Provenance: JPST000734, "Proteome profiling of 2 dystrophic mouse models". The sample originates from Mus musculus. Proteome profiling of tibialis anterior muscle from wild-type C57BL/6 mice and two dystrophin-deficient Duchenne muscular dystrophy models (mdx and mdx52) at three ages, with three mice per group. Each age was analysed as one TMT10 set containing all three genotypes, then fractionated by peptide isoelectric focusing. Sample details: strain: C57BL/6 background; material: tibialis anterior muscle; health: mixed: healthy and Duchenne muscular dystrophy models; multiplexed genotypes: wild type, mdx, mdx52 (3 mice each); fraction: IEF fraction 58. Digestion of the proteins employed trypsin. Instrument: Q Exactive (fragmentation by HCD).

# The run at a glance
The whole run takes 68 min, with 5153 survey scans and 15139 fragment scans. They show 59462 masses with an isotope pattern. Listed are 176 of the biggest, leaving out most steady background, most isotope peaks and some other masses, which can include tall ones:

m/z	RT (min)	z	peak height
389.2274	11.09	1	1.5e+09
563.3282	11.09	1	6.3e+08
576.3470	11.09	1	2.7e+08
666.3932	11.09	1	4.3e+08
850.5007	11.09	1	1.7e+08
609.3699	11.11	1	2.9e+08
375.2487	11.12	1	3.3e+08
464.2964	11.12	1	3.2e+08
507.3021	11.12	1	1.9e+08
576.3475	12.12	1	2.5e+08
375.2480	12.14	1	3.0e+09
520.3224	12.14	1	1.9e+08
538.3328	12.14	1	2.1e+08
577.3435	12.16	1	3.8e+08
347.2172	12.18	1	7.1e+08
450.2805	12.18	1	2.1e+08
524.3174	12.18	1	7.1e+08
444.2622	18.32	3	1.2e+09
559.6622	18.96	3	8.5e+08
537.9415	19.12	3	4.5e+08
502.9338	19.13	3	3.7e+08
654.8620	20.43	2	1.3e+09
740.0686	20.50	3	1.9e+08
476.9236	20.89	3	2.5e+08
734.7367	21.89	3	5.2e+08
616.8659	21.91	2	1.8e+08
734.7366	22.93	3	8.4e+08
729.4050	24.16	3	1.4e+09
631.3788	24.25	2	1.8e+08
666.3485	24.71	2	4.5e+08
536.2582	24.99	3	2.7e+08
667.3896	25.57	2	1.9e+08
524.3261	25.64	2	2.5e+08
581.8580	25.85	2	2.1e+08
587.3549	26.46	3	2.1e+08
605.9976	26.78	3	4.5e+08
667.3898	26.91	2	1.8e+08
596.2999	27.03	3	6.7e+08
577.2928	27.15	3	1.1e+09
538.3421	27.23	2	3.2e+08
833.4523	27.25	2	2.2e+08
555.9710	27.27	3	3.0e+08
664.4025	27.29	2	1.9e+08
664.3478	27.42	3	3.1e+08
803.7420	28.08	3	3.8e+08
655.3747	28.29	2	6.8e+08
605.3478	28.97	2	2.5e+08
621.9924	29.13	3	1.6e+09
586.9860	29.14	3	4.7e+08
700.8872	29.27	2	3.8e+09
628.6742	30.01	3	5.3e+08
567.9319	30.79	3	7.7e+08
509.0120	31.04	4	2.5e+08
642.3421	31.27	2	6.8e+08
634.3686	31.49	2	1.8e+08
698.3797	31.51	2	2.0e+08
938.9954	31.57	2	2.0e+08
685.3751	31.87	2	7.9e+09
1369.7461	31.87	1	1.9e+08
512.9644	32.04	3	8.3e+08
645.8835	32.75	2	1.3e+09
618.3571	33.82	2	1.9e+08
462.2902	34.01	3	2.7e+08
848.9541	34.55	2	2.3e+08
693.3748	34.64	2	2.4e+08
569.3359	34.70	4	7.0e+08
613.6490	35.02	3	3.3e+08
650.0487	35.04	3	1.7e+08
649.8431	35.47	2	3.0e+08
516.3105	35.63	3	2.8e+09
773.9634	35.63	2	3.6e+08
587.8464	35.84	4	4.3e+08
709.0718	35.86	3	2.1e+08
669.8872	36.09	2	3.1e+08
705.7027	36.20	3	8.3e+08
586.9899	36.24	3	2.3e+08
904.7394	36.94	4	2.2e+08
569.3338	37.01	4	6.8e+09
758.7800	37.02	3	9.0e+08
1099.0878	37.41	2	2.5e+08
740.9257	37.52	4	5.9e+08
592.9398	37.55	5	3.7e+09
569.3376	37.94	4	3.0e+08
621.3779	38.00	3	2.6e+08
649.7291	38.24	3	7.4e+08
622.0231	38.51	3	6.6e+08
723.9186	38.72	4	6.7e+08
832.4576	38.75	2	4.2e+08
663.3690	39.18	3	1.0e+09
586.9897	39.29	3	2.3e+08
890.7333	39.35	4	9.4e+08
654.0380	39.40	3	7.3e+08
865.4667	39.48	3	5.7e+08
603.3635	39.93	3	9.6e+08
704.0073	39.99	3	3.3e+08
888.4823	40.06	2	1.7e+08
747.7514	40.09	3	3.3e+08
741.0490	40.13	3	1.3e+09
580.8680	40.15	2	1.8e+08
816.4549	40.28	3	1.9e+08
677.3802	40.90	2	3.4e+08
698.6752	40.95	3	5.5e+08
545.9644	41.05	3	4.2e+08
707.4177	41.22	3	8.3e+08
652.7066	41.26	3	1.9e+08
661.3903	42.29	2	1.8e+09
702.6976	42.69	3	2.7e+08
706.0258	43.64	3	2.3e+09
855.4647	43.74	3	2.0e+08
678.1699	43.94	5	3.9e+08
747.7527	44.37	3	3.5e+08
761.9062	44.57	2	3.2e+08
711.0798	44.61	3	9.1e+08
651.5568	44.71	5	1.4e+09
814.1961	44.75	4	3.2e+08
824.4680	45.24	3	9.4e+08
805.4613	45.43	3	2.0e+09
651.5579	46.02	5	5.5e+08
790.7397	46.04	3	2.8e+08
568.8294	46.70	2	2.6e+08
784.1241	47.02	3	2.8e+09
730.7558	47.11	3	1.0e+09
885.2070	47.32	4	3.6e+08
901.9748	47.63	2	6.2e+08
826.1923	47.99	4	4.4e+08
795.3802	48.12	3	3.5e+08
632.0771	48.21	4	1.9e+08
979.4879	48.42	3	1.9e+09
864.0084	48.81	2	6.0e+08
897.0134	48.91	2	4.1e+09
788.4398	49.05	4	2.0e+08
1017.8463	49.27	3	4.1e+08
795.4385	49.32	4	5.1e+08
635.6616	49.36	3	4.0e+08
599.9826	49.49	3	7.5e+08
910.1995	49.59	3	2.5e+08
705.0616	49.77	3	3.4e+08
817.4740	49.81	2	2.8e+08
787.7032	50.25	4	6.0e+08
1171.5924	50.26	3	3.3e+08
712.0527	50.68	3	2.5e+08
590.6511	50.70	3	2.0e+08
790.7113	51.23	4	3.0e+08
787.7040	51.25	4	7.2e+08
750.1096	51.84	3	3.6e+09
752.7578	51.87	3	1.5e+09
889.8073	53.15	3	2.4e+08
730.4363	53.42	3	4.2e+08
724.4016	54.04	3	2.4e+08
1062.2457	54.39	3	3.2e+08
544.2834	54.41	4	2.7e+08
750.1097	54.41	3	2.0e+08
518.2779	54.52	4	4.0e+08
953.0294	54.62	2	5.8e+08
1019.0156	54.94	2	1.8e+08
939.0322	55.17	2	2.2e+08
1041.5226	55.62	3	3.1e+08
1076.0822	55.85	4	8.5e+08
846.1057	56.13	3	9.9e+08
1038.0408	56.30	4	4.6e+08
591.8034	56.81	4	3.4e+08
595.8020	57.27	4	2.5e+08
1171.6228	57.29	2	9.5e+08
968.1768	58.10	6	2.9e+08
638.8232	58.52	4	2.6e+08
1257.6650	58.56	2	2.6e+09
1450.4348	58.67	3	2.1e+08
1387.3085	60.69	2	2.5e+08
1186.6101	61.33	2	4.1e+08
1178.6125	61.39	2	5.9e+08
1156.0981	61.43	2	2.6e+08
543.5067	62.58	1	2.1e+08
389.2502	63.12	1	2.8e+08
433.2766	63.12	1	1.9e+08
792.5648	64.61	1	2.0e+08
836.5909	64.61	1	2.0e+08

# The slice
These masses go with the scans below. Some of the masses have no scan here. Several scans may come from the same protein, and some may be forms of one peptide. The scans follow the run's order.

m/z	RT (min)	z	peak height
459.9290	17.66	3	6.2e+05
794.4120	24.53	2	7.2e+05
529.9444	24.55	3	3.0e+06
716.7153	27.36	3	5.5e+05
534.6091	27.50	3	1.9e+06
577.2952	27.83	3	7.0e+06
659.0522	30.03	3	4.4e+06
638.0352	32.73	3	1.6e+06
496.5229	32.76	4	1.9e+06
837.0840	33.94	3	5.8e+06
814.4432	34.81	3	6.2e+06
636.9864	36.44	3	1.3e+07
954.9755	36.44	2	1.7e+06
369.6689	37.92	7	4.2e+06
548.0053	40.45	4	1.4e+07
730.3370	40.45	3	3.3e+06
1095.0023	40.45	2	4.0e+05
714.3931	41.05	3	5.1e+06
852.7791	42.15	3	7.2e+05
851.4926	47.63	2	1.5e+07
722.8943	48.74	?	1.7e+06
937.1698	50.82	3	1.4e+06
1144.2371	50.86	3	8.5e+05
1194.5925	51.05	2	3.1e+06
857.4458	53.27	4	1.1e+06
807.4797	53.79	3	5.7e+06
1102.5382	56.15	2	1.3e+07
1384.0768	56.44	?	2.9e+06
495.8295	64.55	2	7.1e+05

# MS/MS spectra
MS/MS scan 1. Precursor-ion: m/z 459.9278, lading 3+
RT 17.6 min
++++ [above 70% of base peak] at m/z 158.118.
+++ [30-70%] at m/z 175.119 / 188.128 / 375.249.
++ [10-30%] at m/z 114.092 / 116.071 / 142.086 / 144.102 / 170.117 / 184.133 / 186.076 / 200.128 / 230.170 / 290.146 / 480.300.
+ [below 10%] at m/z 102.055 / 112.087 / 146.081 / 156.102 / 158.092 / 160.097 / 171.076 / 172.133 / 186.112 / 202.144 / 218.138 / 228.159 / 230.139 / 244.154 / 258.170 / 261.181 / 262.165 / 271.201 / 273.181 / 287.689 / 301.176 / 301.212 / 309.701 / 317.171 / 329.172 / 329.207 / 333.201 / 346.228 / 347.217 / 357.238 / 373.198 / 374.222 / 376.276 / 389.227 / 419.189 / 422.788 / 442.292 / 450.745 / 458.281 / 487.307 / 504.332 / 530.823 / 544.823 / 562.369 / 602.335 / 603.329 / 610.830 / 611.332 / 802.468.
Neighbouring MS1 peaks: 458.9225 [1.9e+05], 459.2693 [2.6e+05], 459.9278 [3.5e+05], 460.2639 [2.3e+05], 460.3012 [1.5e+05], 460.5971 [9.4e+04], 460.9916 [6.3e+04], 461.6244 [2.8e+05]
Assignments: y1 +R 175.119, y2 +D 290.146, y3 +E 419.189, b2 +[+229.1629]-GS 374.222, b3 +L 487.307, b4(2+) +K[+229.1629] 422.788, b5(2+) +D 480.300, b6(2+) +E 544.823, b7(2+) +D 602.335, y1-17 158.092, a2 346.228, Imm-E 102.055, Imm-R-17 112.087, intact tag 230.170
Potential peptides:
1. [+229.1629]-GSLK[+229.1629]DEDR | near certain
Source protein: NADH dehydrogenase [ubiquinone] flavoprotein 1, mitochondrial (Ndufv1, Q91YT0)

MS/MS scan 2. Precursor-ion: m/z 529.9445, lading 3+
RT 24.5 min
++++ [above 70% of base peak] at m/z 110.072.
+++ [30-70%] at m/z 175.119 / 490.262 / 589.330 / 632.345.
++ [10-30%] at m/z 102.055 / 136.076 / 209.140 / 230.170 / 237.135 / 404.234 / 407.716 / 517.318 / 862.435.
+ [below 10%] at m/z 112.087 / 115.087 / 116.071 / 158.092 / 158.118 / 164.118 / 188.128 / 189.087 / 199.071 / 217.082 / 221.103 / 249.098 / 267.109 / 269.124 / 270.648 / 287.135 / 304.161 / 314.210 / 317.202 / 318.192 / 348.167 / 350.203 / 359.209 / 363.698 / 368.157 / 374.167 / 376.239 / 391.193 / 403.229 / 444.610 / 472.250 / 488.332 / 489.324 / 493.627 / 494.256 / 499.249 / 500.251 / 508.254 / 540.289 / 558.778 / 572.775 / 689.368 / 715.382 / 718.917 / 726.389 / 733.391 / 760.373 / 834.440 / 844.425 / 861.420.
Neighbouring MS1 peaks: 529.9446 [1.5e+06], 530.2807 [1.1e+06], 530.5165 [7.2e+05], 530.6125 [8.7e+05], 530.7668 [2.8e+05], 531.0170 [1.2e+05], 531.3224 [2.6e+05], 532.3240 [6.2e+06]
Assignments: y1 +R 175.119, y2 +E 304.161, y3 +S 391.193, y4 +V 490.262, y5 +V 589.330, y6 +H 726.389, y6(2+) 363.698, b1 +[+229.1629]-S 317.202, b2 +S 404.234, b3 +I 517.318, b4 +D 632.345, b5 +T 733.391, b6 +E 862.435, b7(2+) +H 500.251, y1-17 158.092, y2-17 287.135, y3-17 374.167, y4-18 472.250, b5-18 715.382, b6-18 844.425, a2 376.239, a3 489.324, a6 834.440, int(DT-28) 189.087, int(DT-18) 199.071, int(HV-28) 209.140, int(DT) 217.082, int(HV) 237.135, int(EH-18) 249.098, int(EH) 267.109, int(TEH) 368.157, Imm-E 102.055, Imm-H 110.072, Imm-R-17 112.087, intact tag 230.170
Potential peptides:
1. [+229.1629]-SSIDTEHVVSER | near certain
Source protein: A-kinase anchor protein 9 (Akap9, Q70FJ1)

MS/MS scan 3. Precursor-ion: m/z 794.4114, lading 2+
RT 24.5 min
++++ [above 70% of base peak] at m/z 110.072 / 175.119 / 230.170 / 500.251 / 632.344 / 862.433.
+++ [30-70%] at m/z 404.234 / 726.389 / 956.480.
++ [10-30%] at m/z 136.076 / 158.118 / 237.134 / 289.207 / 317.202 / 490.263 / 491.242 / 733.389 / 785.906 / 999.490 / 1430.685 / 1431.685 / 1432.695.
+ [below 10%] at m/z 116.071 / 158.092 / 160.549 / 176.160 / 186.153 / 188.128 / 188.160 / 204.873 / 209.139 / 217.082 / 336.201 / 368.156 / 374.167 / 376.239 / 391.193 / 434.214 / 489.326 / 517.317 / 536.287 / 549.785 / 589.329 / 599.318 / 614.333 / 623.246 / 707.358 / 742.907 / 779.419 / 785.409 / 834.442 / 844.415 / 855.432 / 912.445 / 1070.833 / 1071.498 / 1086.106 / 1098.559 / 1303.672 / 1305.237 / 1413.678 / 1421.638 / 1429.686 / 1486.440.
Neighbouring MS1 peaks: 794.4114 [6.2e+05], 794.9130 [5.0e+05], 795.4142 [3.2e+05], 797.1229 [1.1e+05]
Same neutral mass as scan 2, at another charge and at about the same time. Shared peaks include scan 2's b5, b6, b7(2+), y1, y3, y4, y5 and y6.
Assignments: y1 +R 175.119, y3 +SE 391.193, y4 +V 490.263, y5 +V 589.329, y6 +H 726.389, y7 +E 855.432, y8 +T 956.480, y9 +D 1071.498, b1 +[+229.1629]-S 317.202, b2 +S 404.234, b3 +I 517.317, b4 +D 632.344, b5 +T 733.389, b6 +E 862.433, b7 +H 999.490, b7(2+) 500.251, b8 +V 1098.559, b8(2+) 549.785, b9(2+) +V 599.318, b11(2+) +SE 707.358, y1-17 158.092, y3-17 374.167, b4-18 614.333, b6-18 844.415, b7-18(2+) 491.242, a1 289.207, a2 376.239, a3 489.326, a6 834.442, precursor-18(2+) 785.409, precursor-17(2+) 785.906, int(HV-28) 209.139, int(DT) 217.082, int(HV) 237.134, int(HVV) 336.201, int(TEH) 368.156, Imm-H 110.072, intact tag 230.170
Potential peptides:
1. [+229.1629]-SSIDTEHVVSER | near certain
Source protein: A-kinase anchor protein 9 (Akap9, Q70FJ1)

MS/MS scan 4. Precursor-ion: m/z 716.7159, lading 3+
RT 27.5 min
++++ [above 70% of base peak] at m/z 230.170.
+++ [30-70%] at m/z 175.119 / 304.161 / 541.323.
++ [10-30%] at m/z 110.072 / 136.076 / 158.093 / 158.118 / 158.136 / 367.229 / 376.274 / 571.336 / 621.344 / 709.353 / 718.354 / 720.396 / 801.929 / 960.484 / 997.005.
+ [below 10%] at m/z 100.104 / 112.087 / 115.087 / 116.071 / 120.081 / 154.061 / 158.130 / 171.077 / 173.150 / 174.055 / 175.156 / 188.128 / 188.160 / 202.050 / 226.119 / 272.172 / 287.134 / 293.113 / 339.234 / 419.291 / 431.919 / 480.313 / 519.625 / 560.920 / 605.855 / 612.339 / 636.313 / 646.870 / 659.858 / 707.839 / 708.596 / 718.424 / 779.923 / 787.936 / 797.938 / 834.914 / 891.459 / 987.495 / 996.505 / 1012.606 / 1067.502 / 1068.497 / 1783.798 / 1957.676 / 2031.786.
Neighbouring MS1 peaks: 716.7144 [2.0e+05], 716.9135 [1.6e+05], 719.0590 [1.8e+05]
Assignments: y1 +R 175.119, y2 +E 304.161, y5 +YLE 709.353, y8 +QTE 1067.502, y11(2+) +K[+229.1629]ED 834.914, y12(2+) +L 891.459, b1 +[+229.1629]-H 367.229, b2 +L 480.313, b3(2+) +K[+229.1629] 419.291, b5(2+) +ED 541.323, b8(2+) +QTE 720.396, b9(2+) +Y 801.929, y1-17 158.093, y2-17 287.134, b7-18(2+) 646.870, a1 339.234, int(EY) 293.113, Imm-H 110.072, Imm-R-17 112.087, Imm-Y 136.076, intact tag 230.170
Potential peptides:
1. [+229.1629]-HLK[+229.1629]EDQTEYLEER | near certain
Source protein: Heat shock protein HSP 90-beta (Hsp90ab1, P11499) (or a close relative)

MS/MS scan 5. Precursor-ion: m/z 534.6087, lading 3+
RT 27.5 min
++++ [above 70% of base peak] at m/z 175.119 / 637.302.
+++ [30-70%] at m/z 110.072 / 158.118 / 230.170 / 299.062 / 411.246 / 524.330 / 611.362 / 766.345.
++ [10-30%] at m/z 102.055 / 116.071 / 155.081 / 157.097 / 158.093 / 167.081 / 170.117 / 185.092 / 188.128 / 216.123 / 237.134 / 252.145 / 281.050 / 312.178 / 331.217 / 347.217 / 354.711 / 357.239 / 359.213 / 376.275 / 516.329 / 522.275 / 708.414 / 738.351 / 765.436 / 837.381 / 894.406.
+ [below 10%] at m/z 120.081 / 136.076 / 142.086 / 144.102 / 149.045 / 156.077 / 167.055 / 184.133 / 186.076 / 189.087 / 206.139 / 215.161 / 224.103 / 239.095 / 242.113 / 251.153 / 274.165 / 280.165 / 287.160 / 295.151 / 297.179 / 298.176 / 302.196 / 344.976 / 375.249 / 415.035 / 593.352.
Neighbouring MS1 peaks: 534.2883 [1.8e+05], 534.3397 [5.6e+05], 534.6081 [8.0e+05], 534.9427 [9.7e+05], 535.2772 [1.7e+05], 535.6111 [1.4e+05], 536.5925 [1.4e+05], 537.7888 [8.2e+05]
Assignments: y1 +R 175.119, y2 +H 312.178, y3 +V 411.246, y4 +I 524.330, y5 +S 611.362, y6 +P 708.414, y6(2+) 354.711, y7 +G 765.436, b1 +[+229.1629]-E 359.213, b2 +Y 522.275, b3 +D 637.302, b4 +E 766.345, b5 +A 837.381, b6 +G 894.406, y1-17 158.093, y2-17 295.151, y5-18 593.352, y5-18(2+) 297.179, a1 331.217, a4 738.351, int(GP) 155.081, int(PS-28) 157.097, int(PS-18) 167.081, int(PS) 185.092, int(GPS-18) 224.103, int(VH) 237.134, int(GPS) 242.113, int(PSI-18) 280.165, int(PSI) 298.176, Imm-E 102.055, Imm-H 110.072, Imm-Y 136.076, intact tag 230.170
Potential peptides:
1. [+229.1629]-EYDEAGPSIVHR | near certain
Source protein: Actin, alpha skeletal muscle (Acta1, P68134) (or a close relative)

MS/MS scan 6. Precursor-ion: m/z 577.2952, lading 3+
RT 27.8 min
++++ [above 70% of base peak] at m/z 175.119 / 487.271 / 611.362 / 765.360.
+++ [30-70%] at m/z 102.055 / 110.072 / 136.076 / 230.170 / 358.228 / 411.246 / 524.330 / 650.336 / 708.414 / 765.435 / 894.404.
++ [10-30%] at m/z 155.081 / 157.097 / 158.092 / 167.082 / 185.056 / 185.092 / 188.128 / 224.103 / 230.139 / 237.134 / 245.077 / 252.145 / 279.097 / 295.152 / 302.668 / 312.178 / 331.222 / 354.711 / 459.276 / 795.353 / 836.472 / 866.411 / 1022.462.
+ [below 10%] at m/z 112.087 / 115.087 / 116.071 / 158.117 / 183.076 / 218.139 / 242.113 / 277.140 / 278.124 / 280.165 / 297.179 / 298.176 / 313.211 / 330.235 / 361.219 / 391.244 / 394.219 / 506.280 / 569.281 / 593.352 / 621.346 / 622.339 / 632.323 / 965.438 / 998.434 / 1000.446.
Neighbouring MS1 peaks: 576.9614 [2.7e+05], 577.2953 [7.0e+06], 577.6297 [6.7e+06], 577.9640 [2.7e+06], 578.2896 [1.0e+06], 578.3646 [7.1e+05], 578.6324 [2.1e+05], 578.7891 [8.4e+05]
Against scan 5, this peptide measures about 128.06 Da heavier. Recurring here: that scan's y1, y2, y3, y4, y5, y6, y6(2+) and y7. Moved by the same mass: scan 5's b1 to 487.271 (b2 here), b2 to 650.336 (b3 here), b3 to 765.360 (b4 here), b4 to 894.404 (b5 here), b5 to 965.438 (b6 here).
Assignments: y1 +R 175.119, y2 +H 312.178, y3 +V 411.246, y4 +I 524.330, y5 +S 611.362, y6 +P 708.414, y6(2+) 354.711, y7 +G 765.435, y8 +A 836.472, b1 +[+229.1629]-Q 358.228, b2 +E 487.271, b3 +Y 650.336, b4 +D 765.360, b5 +E 894.404, b6 +A 965.438, b7 +G 1022.462, y1-17 158.092, y2-17 295.152, y3-17 394.219, y5-18 593.352, y5-18(2+) 297.179, b3-18 632.323, a1 330.235, a2 459.276, a3 622.339, a5 866.411, int(GP) 155.081, int(PS-28) 157.097, int(PS-18) 167.082, int(PS) 185.092, int(GPS-18) 224.103, int(VH) 237.134, int(GPS) 242.113, int(DE) 245.077, int(YD) 279.097, int(PSI-18) 280.165, int(PSI) 298.176, Imm-E 102.055, Imm-H 110.072, Imm-R-17 112.087, Imm-Y 136.076, intact tag 230.170
Potential peptides:
1. [+229.1629]-QEYDEAGPSIVHR | near certain
Source protein: Actin, alpha skeletal muscle (Acta1, P68134) (or a close relative)

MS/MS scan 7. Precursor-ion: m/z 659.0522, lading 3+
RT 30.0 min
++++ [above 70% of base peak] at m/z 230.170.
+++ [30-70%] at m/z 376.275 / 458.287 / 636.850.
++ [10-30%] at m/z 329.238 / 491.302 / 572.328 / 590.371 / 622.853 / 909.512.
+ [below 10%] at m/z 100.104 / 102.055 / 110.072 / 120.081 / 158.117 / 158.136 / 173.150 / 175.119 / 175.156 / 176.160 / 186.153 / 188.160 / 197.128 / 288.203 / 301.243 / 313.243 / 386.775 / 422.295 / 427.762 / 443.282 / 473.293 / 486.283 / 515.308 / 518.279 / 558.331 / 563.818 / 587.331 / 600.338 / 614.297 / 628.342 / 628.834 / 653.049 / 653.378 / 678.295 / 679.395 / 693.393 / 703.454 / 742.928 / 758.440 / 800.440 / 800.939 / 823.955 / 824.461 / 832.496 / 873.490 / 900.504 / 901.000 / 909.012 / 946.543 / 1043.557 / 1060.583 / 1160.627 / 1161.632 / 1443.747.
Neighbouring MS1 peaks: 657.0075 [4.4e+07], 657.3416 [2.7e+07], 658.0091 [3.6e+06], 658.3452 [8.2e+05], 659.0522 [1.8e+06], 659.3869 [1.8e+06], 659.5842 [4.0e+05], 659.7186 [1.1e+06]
Assignments: y1 +K[+229.1629] 376.275, y2 +D 491.302, y3 +V 590.371, y4 +I 703.454, y5 +E 832.496, y6 +N 946.543, y7 +N 1060.583, y10(2+) +NK[+229.1629]D 823.955, b1 +[+229.1629]-V 329.238, b2 +N 443.282, b4(2+) +K[+229.1629]D 458.287, b5(2+) +N 515.308, b6(2+) +N 572.328, b7(2+) +E 636.850, b8(2+) +I 693.393, b9(2+) +V 742.928, b10(2+) +D 800.440, y2-18 473.293, y7-17 1043.557, b6-17(2+) 563.818, b7-17(2+) 628.342, a1 301.243, precursor-18(3+) 653.049, precursor-17(3+) 653.378, int(NK[+229.1629]D) 587.331, Imm-E 102.055, intact tag 230.170, b10(2+) iso1 800.939, y10(2+) iso1 824.461
Potential peptides:
1. [+229.1629]-VNK[+229.1629]DNNEIVDK[+229.1629] | near certain
Source protein: Active breakpoint cluster region-related protein (Abr, Q5SSL4)

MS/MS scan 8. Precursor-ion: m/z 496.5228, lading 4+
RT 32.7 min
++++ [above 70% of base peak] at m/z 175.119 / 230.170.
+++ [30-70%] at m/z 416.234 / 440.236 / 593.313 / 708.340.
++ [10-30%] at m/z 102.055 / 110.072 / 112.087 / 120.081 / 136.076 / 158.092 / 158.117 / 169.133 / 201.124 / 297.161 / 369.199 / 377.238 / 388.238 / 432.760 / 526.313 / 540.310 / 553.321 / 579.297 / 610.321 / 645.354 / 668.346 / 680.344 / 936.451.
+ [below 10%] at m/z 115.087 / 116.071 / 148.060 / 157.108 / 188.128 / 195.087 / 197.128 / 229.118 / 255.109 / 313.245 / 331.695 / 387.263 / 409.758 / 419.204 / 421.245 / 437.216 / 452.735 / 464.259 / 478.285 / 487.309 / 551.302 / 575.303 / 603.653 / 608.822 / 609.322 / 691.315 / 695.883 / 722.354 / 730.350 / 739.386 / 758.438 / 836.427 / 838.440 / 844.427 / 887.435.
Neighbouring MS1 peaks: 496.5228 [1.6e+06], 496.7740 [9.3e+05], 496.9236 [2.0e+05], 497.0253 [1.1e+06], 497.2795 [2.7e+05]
Assignments: y1 +R 175.119, y3 +FD 437.216, y4(2+) +R 297.161, y5 +D 708.340, y7(2+) +PV 452.735, y8(3+) +K[+229.1629] 421.245, y9(3+) +E 464.259, b1 +[+229.1629]-F 377.238, b2 +T 478.285, b3 +D 593.313, b4 +E 722.354, b5(2+) +K[+229.1629] 540.310, b8(2+) +PVD 695.883, b11(3+) +RFD 603.653, y1-18 157.108, y1-17 158.092, y3-18 419.204, y5-17 691.315, y7-17 887.435, b3-18 575.303, int(PVDRFD) 730.350, Imm-E 102.055, Imm-R-17 112.087, Imm-F 120.081, intact tag 230.170
Potential peptides:
1. [+229.1629]-FTDEK[+229.1629]PVDRFDR | near certain
Source protein: Intracellular hyaluronan-binding protein 4 (Habp4, Q9JKS5)

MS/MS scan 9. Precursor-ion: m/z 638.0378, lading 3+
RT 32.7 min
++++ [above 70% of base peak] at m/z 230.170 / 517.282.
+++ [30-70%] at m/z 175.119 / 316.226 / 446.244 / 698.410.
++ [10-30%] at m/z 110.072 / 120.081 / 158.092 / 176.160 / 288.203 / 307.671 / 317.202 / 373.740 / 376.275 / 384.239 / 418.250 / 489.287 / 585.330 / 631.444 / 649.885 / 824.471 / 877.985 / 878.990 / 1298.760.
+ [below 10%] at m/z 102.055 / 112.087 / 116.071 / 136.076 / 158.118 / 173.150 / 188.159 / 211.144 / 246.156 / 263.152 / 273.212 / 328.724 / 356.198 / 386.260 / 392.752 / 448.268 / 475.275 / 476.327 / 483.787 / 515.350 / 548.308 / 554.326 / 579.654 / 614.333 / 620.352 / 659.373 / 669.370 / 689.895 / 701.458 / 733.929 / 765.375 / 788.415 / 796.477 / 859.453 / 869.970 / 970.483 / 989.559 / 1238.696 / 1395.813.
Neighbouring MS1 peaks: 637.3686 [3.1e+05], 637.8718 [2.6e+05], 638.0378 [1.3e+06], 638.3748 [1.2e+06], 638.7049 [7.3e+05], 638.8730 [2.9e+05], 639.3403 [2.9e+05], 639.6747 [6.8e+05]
Assignments: y1 +R 175.119, y3 +VK[+229.1629] 631.444, y3(2+) 316.226, y4(2+) +D 373.740, y6 +NE 989.559, y9 +PLV 1298.760, y9(2+) 649.885, y10 +P 1395.813, y10(2+) 698.410, y11(2+) +A 733.929, b1 +[+229.1629]-S 317.202, b2 +E 446.244, b3 +A 517.282, b4 +P 614.333, b6 +PL 824.471, y1-17 158.092, y2-17 515.350, y10-17(2+) 689.895, a2 418.250, a3 489.287, a6 796.477, int(PL) 211.144, Imm-E 102.055, Imm-R-17 112.087, intact tag 230.170
Potential peptides:
1. [+229.1629]-SEAPPLVNEDVK[+229.1629]R | near certain
Source protein: Dolichyl-diphosphooligosaccharide--protein glycosyltransferase subunit 1 (Rpn1, Q91YQ5)

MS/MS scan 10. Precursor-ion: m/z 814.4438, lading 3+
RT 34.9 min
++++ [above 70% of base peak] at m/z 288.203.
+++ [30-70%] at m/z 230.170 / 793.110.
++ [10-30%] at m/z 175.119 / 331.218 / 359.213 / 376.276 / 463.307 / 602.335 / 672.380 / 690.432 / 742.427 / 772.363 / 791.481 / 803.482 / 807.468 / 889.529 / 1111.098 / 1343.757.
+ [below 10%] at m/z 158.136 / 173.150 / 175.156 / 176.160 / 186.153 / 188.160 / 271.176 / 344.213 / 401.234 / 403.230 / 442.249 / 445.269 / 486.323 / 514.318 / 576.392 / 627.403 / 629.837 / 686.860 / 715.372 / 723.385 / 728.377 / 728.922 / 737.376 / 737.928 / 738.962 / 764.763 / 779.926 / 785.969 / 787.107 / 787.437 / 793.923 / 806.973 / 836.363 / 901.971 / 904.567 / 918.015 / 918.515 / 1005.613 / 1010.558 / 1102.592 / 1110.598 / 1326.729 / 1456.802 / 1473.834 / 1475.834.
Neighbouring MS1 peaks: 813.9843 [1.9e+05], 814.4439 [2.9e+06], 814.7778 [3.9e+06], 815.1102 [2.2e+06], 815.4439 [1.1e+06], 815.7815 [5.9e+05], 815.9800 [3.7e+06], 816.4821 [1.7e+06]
Assignments: y1 +K[+229.1629] 376.276, y2 +S 463.307, y3 +L 576.392, y4 +N 690.432, y5 +T 791.481, y6 +I 904.567, y7 +T 1005.613, y9(2+) +K[+229.1629]N 738.962, y10(2+) +E 803.482, y12(2+) +ND 918.015, b1 +[+229.1629]-E 359.213, b5 836.363, b2-64 442.249, b5-64 772.363, a1 331.218, precursor-64(3+) 793.110, int(DEK[+229.1629]) 602.335, intact tag 230.170, y12(2+) iso1 918.515
Potential peptides:
1. [+229.1629]-EM[+15.9949]TNDEK[+229.1629]NTITNLSK[+229.1629] | near certain
Source protein: DNA topoisomerase 1 (Top1, Q04750)

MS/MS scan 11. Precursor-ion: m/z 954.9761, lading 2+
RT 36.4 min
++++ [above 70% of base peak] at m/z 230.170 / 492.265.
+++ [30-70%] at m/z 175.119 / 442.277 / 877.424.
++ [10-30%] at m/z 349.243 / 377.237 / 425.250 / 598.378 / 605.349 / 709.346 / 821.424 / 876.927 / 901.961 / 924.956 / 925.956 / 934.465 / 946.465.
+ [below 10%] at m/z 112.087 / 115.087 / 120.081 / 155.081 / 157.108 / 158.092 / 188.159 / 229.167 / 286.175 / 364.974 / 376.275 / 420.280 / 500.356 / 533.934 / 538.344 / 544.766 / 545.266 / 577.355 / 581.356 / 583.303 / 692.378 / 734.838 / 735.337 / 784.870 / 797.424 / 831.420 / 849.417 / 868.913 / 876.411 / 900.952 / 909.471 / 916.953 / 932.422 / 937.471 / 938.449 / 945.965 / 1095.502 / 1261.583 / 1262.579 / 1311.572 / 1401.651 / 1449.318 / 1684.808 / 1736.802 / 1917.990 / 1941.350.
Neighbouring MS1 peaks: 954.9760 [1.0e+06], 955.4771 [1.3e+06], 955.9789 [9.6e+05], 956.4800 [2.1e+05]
Assignments: y1 +R 175.119, y4 +PGL 442.277, y5 +R 598.378, y9(2+) 544.766, y12(2+) +LSE 709.346, b1 +[+229.1629]-F 377.237, b2 +D 492.265, b3 +L 605.349, b4 +S 692.378, b5 +E 821.424, b7 +NC[+57.0215] 1095.502, b9 +SE 1311.572, y1-18 157.108, y1-17 158.092, y4-17 425.250, y5-17 581.356, y7-17 797.424, a1 349.243, a3 577.355, precursor-18(2+) 945.965, precursor-17(2+) 946.465, int(PG) 155.081, Imm-R-17 112.087, Imm-F 120.081, intact tag 230.170, y9(2+) iso1 545.266
Potential peptides:
1. [+229.1629]-FDLSENC[+57.0215]SERPGLR | near certain
Source protein: Dynactin subunit 1 (Dctn1, O08788)

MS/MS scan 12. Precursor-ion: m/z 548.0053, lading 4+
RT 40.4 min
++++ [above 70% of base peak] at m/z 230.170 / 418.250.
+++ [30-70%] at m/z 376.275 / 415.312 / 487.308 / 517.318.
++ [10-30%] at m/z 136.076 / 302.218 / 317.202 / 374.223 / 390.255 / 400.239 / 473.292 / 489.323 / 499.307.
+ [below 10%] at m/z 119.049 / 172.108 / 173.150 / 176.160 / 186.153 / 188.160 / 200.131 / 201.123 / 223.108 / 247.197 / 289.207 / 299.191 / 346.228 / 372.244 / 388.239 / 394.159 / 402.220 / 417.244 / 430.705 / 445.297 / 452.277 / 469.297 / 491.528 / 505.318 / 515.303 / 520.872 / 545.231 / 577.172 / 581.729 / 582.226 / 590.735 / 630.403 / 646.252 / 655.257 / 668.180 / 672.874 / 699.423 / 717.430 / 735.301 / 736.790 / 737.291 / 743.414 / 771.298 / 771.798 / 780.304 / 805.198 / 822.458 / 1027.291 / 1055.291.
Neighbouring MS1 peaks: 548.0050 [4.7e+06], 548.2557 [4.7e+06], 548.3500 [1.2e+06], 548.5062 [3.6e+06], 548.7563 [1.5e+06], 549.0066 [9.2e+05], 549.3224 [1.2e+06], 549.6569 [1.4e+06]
Assignments: y1 +K[+229.1629] 376.275, y5(2+) 430.705, y7(2+) +C[+57.0215]C[+57.0215] 590.735, y8(2+) +E 655.257, y9(2+) +Y 736.790, y10(2+) +S 780.304, b1 +[+229.1629]-S 317.202, b2 +T 418.250, b3 +V 517.318, b4 +I 630.403, b5 +S 717.430, y7-18(2+) 581.729, y7-17(2+) 582.226, y8-18(2+) 646.252, y10-18(2+) 771.298, y10-17(2+) 771.798, b2-18 400.239, b3-18 499.307, b5-18 699.423, a1 289.207, a2 390.255, a3 489.323, int(TV) 201.123, Imm-Y 136.076, intact tag 230.170, y9(2+) iso1 737.291
Potential peptides:
1. [+229.1629]-STVISYEC[+57.0215]C[+57.0215]PGYEK[+229.1629] with a calcium ion in place of two protons (+37.947 Da); the site is not settled | very likely
Source protein: Transforming growth factor-beta-induced protein ig-h3 (Tgfbi, P82198)

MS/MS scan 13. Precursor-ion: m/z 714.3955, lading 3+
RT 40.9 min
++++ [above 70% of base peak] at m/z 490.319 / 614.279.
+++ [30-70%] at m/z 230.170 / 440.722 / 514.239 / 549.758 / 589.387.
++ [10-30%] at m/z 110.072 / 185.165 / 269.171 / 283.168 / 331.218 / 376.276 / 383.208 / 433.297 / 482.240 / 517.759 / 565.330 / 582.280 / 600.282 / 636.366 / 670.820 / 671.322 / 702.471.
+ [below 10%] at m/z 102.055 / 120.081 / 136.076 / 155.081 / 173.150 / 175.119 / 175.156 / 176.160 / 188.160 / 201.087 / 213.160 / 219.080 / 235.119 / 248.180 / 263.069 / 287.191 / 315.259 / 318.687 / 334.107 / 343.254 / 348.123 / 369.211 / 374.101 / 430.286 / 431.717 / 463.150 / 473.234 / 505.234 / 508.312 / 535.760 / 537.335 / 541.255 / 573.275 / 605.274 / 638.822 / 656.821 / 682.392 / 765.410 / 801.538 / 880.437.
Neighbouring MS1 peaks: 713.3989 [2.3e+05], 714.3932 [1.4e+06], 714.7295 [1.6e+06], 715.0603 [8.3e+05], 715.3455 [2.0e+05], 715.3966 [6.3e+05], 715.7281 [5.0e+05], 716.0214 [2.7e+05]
Assignments: y1 +K[+229.1629] 376.276, y2 +G 433.297, y3 +G 490.319, y4 +V 589.387, y5 +I 702.471, y6 +V 801.538, b1 +[+229.1629]-T 331.218, b3 +PH 565.330, b3(2+) 283.168, b4 +A 636.366, b4(2+) 318.687, b5 +E 765.410, b5(2+) 383.208, b6 +D 880.437, b6(2+) 440.722, b7(2+) +M[+15.9949] 514.239, b8(2+) +A 549.758, b9(2+) +E 614.279, b10(2+) +L 670.820, b6-18(2+) 431.717, b7-18(2+) 505.234, b9-18(2+) 605.274, a3 537.335, int(LV-28) 185.165, int(AE) 201.087, int(LV) 213.160, int(M[+15.9949]A) 219.080, int(PH) 235.119, int(DM[+15.9949]) 263.069, int(DM[+15.9949]A) 334.107, int(M[+15.9949]AE) 348.123, int(AEDM[+15.9949]) 463.150, Imm-E 102.055, Imm-H 110.072, intact tag 230.170, b10(2+) iso1 671.322
Potential peptides:
1. [+229.1629]-TPHAEDM[+15.9949]AELVIVGGK[+229.1629] | near certain
Source protein: Cadherin-13 (Cdh13, Q9WTR5)

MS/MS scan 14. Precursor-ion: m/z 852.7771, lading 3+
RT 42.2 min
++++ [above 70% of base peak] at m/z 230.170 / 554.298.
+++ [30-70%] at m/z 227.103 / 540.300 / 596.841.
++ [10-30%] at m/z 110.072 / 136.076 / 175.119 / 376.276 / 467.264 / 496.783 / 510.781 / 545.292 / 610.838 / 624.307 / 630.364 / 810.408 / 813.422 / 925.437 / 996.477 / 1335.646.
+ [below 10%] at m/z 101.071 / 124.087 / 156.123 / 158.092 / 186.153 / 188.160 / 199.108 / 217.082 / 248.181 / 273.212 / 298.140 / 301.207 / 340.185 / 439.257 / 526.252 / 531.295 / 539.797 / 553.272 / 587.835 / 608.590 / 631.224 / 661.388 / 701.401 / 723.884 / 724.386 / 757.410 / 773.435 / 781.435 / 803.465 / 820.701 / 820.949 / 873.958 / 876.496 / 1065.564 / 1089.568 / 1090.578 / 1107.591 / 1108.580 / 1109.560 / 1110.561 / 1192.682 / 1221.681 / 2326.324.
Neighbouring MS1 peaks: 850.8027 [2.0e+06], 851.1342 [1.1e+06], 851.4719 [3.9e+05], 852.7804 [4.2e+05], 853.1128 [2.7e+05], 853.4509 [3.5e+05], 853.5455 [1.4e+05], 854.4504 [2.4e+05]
Assignments: y1 +R 175.119, y4 +YQS 553.272, y5 +A 624.307, y7 +SV 810.408, y8 +D 925.437, y9 +A 996.477, y10 +L 1109.560, y12 +PE 1335.646, b3 +[+229.1629]-C[+57.0215]K[+229.1629]E 876.496, b4(2+) +G 467.264, b5(2+) +S 510.781, b6 +S 1107.591, b6(2+) 554.298, b7(2+) +I 610.838, b9(2+) +PE 723.884, y1-17 158.092, b6-18 1089.568, b6-18(2+) 545.292, int(IPE) 340.185, int(PELAD) 526.252, Imm-Q 101.071, Imm-Y 136.076, intact tag 230.170, b9(2+) iso1 724.386, b6-18 iso1 1090.578, y10 iso1 1110.561
Potential peptides:
1. [+229.1629]-C[+57.0215]K[+229.1629]EGSSIPELADSVAYQSR with an M+1 precursor | near certain
Source protein: A-kinase anchor protein 9 (Akap9, Q70FJ1)

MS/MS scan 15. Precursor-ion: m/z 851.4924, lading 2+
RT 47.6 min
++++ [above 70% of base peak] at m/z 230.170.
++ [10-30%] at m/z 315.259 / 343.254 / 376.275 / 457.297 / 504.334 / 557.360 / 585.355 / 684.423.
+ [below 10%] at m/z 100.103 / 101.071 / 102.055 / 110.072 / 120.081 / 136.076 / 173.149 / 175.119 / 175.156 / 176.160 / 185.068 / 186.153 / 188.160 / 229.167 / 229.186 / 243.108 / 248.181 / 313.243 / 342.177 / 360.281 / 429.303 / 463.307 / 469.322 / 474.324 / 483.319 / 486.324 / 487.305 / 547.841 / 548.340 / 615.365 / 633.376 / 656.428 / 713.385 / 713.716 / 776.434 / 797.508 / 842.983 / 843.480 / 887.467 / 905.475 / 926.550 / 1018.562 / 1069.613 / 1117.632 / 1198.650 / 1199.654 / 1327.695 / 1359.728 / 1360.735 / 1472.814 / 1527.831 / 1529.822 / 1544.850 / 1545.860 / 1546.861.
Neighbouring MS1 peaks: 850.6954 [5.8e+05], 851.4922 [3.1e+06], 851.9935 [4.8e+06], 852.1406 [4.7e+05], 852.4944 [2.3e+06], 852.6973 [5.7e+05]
Assignments: y1 +K[+229.1629] 376.275, y2 +Q 504.334, y3 +E 633.376, y4 +E[+14.0157] 776.434, y5 +E 905.475, y6 +L 1018.562, y7 +V 1117.632, y9 +NQ 1359.728, b1 +[+229.1629]-L 343.254, b2 +N 457.297, b3 +Q 585.355, b4 +V 684.423, b5 +L 797.508, b6 +E 926.550, b7 +E[+14.0157] 1069.613, b8 +E 1198.650, y2-18 486.324, y2-17 487.305, y3-18 615.365, y5-18 887.467, a1 315.259, a2 429.303, a3 557.360, a4 656.428, precursor-17(2+) 842.983, int(NQ) 243.108, int(NQV) 342.177, Imm-Q 101.071, Imm-E 102.055, intact tag 230.170, precursor-17(2+) iso1 843.480, b8 iso1 1199.654, y9 iso1 1360.735
Potential peptides:
1. [+229.1629]-LNQVLEE[+14.0157]EQK[+229.1629] | very likely
Source protein: Ubiquinone biosynthesis protein COQ9, mitochondrial (Coq9, Q8K1Z0)

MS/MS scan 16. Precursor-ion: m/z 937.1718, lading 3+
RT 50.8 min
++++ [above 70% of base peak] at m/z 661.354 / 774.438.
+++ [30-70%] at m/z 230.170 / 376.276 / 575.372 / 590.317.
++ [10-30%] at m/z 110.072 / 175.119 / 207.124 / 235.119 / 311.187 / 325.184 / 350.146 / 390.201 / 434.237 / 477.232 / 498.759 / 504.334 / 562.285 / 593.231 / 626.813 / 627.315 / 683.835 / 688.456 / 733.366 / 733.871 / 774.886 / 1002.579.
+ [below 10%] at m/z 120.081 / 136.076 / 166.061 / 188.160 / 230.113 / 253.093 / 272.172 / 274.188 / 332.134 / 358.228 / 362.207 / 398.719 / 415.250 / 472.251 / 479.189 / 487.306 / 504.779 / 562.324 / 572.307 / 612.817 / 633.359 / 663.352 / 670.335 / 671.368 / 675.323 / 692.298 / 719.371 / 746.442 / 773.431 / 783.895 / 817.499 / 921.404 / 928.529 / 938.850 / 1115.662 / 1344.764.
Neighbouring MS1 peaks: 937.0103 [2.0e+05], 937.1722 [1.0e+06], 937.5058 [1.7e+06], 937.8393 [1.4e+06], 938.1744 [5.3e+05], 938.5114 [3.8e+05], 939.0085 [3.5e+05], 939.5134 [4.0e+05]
Assignments: y1 +K[+229.1629] 376.276, y2 +Q 504.334, y3 +A 575.372, y4 +L 688.456, y5 +E 817.499, y7 +GQ 1002.579, y8 +L 1115.662, y10 +TQ 1344.764, b1 +[+229.1629]-C[+57.0215] 390.201, b2 +S 477.232, b3 +L 590.317, b4 +A 661.354, b5 +L 774.438, b7(2+) +PH 504.779, b9(2+) +DE 626.813, b10(2+) +N 683.835, b11(2+) +V 733.366, b12(2+) +T 783.895, y2-17 487.306, y6-17 928.529, b3-18 572.307, b10-17(2+) 675.323, b12-18(2+) 774.886, a1 362.207, a3 562.324, a4 633.359, a5 746.442, int(PH-28) 207.124, int(TQ) 230.113, int(PH) 235.119, int(HD) 253.093, int(PHD) 350.146, int(PHDE) 479.189, int(PHDEN) 593.231, int(PHDENV) 692.298, Imm-H 110.072, intact tag 230.170, b9(2+) iso1 627.315, b11(2+) iso1 733.871
Potential peptides:
1. [+229.1629]-C[+57.0215]SLALPHDENVTQLGQELAQK[+229.1629] | near certain
Source protein: Zinc finger CCCH type containing 7B (Zc3h7b, F8VPP8)

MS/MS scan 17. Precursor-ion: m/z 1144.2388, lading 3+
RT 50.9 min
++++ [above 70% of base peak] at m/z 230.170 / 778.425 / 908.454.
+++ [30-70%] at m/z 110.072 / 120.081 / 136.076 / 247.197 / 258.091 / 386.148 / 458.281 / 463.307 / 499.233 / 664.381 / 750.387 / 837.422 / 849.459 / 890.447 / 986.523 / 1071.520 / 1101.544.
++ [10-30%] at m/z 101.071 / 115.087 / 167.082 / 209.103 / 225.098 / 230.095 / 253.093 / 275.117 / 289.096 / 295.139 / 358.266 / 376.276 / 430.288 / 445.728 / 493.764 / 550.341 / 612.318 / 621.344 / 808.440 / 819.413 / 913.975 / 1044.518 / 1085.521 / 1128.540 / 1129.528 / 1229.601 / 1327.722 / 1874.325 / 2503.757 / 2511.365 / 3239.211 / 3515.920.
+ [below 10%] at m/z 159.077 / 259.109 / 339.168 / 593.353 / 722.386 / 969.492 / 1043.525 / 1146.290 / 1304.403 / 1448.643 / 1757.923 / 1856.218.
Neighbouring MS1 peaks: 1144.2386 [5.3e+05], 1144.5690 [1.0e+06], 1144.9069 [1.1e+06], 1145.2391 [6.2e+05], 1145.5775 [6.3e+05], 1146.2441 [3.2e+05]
Assignments: y1 +K[+229.1629] 376.276, y2 +S 463.307, y3 +S 550.341, y4 +N 664.381, y5 +N 778.425, y6 +A 849.459, y7 +H 986.523, y7(2+) 493.764, y8 +D 1101.544, y10 +LL 1327.722, b1 +[+229.1629]-K[+100.0160] 458.281, b2 +Y 621.344, b3 +E 750.387, b4 +S 837.422, b5 +A 908.454, b6 +Y 1071.520, b7 +G 1128.540, y1-18 358.266, y7-17 969.492, b4-18 819.413, b5-18 890.447, b5-18(2+) 445.728, a1 430.288, a2 593.353, a3 722.386, a6 1043.525, int(SA) 159.077, int(HA) 209.103, int(DH-28) 225.098, int(PC[+57.0215]-28) 230.095, int(DH) 253.093, int(PC[+57.0215]) 258.091, int(C[+57.0215]Q) 289.096, int(PC[+57.0215]Q) 386.148, int(PC[+57.0215]QL) 499.233, int(PC[+57.0215]QLL) 612.318, Imm-Q 101.071, Imm-H 110.072, Imm-F 120.081, Imm-Y 136.076, intact tag 230.170
Potential peptides:
1. [+229.1629]-K[+100.0160]YESAYGTQFTPC[+57.0215]QLLLDHANNSSK[+229.1629] | very likely
Source protein: Trifunctional enzyme subunit alpha, mitochondrial (Hadha, Q8BMS1)

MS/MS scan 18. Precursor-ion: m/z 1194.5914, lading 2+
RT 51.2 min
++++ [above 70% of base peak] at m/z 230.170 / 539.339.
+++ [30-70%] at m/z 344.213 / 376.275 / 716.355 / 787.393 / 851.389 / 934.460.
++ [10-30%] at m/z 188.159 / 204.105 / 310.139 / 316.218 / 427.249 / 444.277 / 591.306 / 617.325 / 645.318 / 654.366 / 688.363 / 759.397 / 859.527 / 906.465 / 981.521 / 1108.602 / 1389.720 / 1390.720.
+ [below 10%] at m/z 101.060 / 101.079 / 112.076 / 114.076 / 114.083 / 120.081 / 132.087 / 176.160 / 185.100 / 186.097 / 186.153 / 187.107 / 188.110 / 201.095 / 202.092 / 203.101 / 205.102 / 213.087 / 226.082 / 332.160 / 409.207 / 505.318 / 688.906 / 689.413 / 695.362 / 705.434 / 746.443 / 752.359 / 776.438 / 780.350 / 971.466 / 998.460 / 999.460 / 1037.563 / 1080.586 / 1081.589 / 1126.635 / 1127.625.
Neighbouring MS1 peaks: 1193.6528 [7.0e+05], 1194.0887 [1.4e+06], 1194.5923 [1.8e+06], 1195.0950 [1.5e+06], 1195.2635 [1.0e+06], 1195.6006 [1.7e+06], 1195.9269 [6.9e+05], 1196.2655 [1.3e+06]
Assignments: y1 +K[+229.1629] 376.275, y2 +E 505.318, y4 +SL 705.434, y8 1037.563, y9 +A 1108.602, Imm-F 120.081, intact tag 230.170
Potential peptides:
1. [+229.1629]-LDFENEMATAASSSSLEK[+229.1629] | long shot
Source protein: Actin, alpha skeletal muscle (Acta1, P68134) (or a close relative), if the peptide is right

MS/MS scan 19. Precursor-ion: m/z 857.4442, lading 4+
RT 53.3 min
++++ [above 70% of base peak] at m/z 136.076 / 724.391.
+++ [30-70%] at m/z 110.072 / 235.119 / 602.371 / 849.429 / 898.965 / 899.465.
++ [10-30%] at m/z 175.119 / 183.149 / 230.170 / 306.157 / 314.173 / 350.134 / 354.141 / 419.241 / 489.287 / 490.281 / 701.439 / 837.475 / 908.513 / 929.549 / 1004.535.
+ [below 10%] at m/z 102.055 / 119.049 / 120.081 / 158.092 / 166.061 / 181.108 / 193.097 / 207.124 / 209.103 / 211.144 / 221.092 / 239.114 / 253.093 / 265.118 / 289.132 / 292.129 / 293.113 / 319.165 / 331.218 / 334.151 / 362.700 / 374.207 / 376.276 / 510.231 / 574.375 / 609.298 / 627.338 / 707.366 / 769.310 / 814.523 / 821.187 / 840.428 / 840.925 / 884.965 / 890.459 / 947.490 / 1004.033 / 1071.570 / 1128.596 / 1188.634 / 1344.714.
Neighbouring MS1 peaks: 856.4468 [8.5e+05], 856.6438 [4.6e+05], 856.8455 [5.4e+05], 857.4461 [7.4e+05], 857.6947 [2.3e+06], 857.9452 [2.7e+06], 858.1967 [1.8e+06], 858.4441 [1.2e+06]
Assignments: y1 +R 175.119, y2 +M 306.157, y3 +I 419.241, y4 +A 490.281, y5 +H 627.338, y5(2+) 314.173, y6 +P 724.391, y6(2+) 362.700, y7 +L 837.475, y8 +A 908.513, y9 +Y 1071.570, y10 +G 1128.596, b1 +[+229.1629]-T 331.218, b3 +TG 489.287, b4 +I 602.371, b5 +V 701.439, b6 +L 814.523, b7 +D 929.549, b10 +SGD 1188.634, b12 +GV 1344.714, b15(2+) +THN[+0.9840] 849.429, b16(2+) +V 898.965, b17(2+) +P 947.490, b18(2+) +I 1004.033, y1-17 158.092, y2-17 289.132, y6-17 707.366, b15-18(2+) 840.428, b15-17(2+) 840.925, b16-17(2+) 890.459, a4 574.375, int(HA-28) 181.108, int(PI-28) 183.149, int(GY-28) 193.097, int(PH-28) 207.124, int(HA) 209.103, int(PI) 211.144, int(GY) 221.092, int(PH) 235.119, int(TH) 239.114, int(HN[+0.9840]) 253.093, int(YE-28) 265.118, int(GYA) 292.129, int(YE) 293.113, int(YEG) 350.134, int(THN[+0.9840]) 354.141, int(PIY) 374.207, Imm-E 102.055, Imm-H 110.072, Imm-Y 136.076, intact tag 230.170, b16(2+) iso1 899.465, b18(2+) iso1 1004.535
Potential peptides:
1. [+229.1629]-TTGIVLDSGDGVTHN[+0.9840]VPIYEGYALPHAIMR | very likely
Source protein: Actin, alpha skeletal muscle (Acta1, P68134) (or a close relative)

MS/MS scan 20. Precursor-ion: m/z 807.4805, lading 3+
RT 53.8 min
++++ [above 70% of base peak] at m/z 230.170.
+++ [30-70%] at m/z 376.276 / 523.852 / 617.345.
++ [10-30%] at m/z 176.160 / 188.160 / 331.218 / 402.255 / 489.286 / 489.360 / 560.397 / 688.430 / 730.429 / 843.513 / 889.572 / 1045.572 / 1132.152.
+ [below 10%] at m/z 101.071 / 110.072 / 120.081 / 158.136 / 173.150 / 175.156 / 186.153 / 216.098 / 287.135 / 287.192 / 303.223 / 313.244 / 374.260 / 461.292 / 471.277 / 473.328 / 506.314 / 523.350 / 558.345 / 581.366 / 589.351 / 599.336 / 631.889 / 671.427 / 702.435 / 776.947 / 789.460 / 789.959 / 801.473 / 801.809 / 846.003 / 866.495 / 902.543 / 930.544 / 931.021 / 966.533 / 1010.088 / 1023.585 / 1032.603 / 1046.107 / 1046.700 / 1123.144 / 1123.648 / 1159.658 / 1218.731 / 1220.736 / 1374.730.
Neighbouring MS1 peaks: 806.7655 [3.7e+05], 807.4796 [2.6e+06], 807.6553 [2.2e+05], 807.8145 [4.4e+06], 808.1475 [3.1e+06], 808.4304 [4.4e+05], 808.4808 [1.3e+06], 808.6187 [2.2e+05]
Assignments: y1 +K[+229.1629] 376.276, y2 +L 489.360, y3 +A 560.397, y5 +K[+229.1629]E 1046.700, y5(2+) 523.852, y6(2+) +D 581.366, y7(2+) +T 631.889, y8(2+) +L 688.430, y10(2+) +SD 789.460, y11(2+) +L 846.003, y12(2+) +L 902.543, y14(2+) +SQ 1010.088, b1 +[+229.1629]-T 331.218, b2 +A 402.255, b3 +S 489.286, b4 +Q 617.345, b5 +L 730.429, b6 +L 843.513, b7 +S 930.544, b8 +D 1045.572, b11 +LTD 1374.730, b12(2+) +K[+229.1629] 866.495, b13(2+) +E 931.021, b14(2+) +A 966.533, y4-18 671.427, b3-18 471.277, b4-18 599.336, a1 303.223, a2 374.260, a3 461.292, a4 589.351, a5 702.435, precursor-18(3+) 801.473, precursor-17(3+) 801.809, int(SQ) 216.098, int(ASQ) 287.135, int(K[+229.1629]EA) 558.345, Imm-Q 101.071, intact tag 230.170, y10(2+) iso1 789.959
Potential peptides:
1. [+229.1629]-TASQLLSDLTDK[+229.1629]EALK[+229.1629] | near certain
Source protein: DNA repair protein RAD50 (Rad50, P70388)

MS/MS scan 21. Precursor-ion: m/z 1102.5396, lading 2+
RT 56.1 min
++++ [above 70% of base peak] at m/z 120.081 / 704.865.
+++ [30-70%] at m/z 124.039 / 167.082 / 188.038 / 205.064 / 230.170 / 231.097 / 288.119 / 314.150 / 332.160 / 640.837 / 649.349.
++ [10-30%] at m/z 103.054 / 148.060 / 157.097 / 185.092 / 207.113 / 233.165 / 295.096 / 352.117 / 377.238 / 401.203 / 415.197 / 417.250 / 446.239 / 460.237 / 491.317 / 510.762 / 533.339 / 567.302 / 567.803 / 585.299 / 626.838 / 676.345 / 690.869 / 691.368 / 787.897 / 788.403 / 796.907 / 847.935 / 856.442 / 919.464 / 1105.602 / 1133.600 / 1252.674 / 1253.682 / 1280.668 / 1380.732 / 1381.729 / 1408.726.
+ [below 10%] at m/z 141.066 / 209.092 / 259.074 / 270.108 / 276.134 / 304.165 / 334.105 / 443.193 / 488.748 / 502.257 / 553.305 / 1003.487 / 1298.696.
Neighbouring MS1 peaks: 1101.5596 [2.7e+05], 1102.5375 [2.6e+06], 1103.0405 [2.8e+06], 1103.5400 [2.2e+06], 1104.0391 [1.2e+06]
Assignments: y1 +E 148.060, y2 +M[+15.9949] 295.096, y3 +G 352.117, b1 +[+229.1629]-F 377.238, b2 +R 533.339, b5 +C[+57.0215]PE 919.464, b7 +TL 1133.600, b8 +F 1280.668, b8(2+) 640.837, b9 +Q 1408.726, b9(2+) 704.865, b11(2+) +PS 796.907, y2-64 231.097, y3-64 288.119, y3-18 334.105, y4-64 401.203, b3-17 676.345, b6-17 1003.487, b11-18(2+) 787.897, a7 1105.602, a8 1252.674, a9 1380.732, int(PSF-18) 314.150, int(PSF) 332.160, Imm-F 120.081, intact tag 230.170, b11-18(2+) iso1 788.403, a8 iso1 1253.682, a9 iso1 1381.729
Potential peptides:
1. [+229.1629]-FRC[+57.0215]PETLFQPSFIGM[+15.9949]E | near certain
Source protein: Actin, alpha skeletal muscle (Acta1, P68134) (or a close relative)

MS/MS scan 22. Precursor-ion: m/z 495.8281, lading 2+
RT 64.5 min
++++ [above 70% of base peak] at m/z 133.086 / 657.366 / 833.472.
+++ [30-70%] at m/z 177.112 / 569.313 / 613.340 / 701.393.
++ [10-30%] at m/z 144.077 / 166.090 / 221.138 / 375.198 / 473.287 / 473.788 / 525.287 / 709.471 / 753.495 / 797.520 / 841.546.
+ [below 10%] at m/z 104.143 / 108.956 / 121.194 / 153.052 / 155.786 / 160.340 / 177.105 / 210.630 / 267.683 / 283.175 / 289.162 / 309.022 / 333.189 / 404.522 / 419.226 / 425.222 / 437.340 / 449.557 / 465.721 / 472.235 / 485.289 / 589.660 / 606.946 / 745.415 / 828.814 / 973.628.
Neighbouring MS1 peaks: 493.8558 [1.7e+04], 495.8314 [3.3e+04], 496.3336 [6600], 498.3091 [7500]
Assignments: none
Potential peptides: unassigned

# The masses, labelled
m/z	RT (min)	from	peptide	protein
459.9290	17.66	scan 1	[+229.1629]-GSLK[+229.1629]DEDR	Ndufv1
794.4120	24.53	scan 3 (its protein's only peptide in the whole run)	[+229.1629]-SSIDTEHVVSER	Akap9 (rests on one peptide)
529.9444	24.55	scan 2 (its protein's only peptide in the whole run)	[+229.1629]-SSIDTEHVVSER	Akap9 (rests on one peptide)
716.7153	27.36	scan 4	[+229.1629]-HLK[+229.1629]EDQTEYLEER	Hsp90ab1 (or a close relative)
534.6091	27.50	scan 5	[+229.1629]-EYDEAGPSIVHR	Acta1 (or a close relative)
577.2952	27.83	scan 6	[+229.1629]-QEYDEAGPSIVHR	Acta1 (or a close relative)
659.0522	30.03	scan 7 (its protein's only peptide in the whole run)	[+229.1629]-VNK[+229.1629]DNNEIVDK[+229.1629]	Abr (rests on one peptide)
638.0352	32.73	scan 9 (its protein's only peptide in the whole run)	[+229.1629]-SEAPPLVNEDVK[+229.1629]R	Rpn1 (rests on one peptide)
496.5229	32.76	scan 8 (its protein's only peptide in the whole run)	[+229.1629]-FTDEK[+229.1629]PVDRFDR	Habp4 (rests on one peptide)
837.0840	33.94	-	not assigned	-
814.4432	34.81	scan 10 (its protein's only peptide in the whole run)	[+229.1629]-EM[+15.9949]TNDEK[+229.1629]NTITNLSK[+229.1629]	Top1 (rests on one peptide)
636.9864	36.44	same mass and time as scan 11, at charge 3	[+229.1629]-FDLSENC[+57.0215]SERPGLR	Dctn1
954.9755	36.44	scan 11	[+229.1629]-FDLSENC[+57.0215]SERPGLR	Dctn1
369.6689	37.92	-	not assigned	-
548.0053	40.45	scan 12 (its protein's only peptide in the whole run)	[+229.1629]-STVISYEC[+57.0215]C[+57.0215]PGYEK[+229.1629] plus a calcium ion in place of two protons (+37.947 Da), site not determined	Tgfbi (rests on one peptide)
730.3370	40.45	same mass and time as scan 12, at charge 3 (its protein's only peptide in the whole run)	[+229.1629]-STVISYEC[+57.0215]C[+57.0215]PGYEK[+229.1629] + a calcium ion in place of two protons (+37.947 Da) (site open)	Tgfbi (rests on one peptide)
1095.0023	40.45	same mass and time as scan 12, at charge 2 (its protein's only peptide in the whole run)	[+229.1629]-STVISYEC[+57.0215]C[+57.0215]PGYEK[+229.1629] plus a calcium ion in place of two protons (+37.947 Da), site not determined	Tgfbi (rests on one peptide)
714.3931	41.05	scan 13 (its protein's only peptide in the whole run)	[+229.1629]-TPHAEDM[+15.9949]AELVIVGGK[+229.1629]	Cdh13 (rests on one peptide)
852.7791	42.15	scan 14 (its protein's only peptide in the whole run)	[+229.1629]-C[+57.0215]K[+229.1629]EGSSIPELADSVAYQSR with an M+1 precursor	Akap9 (rests on one peptide)
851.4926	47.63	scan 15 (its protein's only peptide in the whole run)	[+229.1629]-LNQVLEE[+14.0157]EQK[+229.1629]	Coq9 (rests on one peptide)
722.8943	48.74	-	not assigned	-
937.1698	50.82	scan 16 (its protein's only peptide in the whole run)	[+229.1629]-C[+57.0215]SLALPHDENVTQLGQELAQK[+229.1629]	Zc3h7b (rests on one peptide)
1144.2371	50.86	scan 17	[+229.1629]-K[+100.0160]YESAYGTQFTPC[+57.0215]QLLLDHANNSSK[+229.1629]	Hadha
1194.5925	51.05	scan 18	[+229.1629]-LDFENEMATAASSSSLEK[+229.1629] (only a guess)	Acta1 (or a close relative), if the peptide is right
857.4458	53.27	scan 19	[+229.1629]-TTGIVLDSGDGVTHN[+0.9840]VPIYEGYALPHAIMR	Acta1 (or a close relative)
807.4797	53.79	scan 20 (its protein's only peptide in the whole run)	[+229.1629]-TASQLLSDLTDK[+229.1629]EALK[+229.1629]	Rad50 (rests on one peptide)
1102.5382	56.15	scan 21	[+229.1629]-FRC[+57.0215]PETLFQPSFIGM[+15.9949]E	Acta1 (or a close relative)
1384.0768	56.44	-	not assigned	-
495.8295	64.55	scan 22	not assigned	-

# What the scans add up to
- Scans 2, 3 and 14: 2 peptides of A-kinase anchor protein 9 (Akap9, Q70FJ1). These scans cover residues 1602-1613 and 2784-2802 of its 3797 residues.
- Scans 5, 6, 19 and 21: 4 peptides of Actin, alpha skeletal muscle (Acta1, P68134). These scans cover residues 150-179, 257-272 and 362-374 of its 377 residues. Each could also come from a close relative. Scan 18 may belong here too.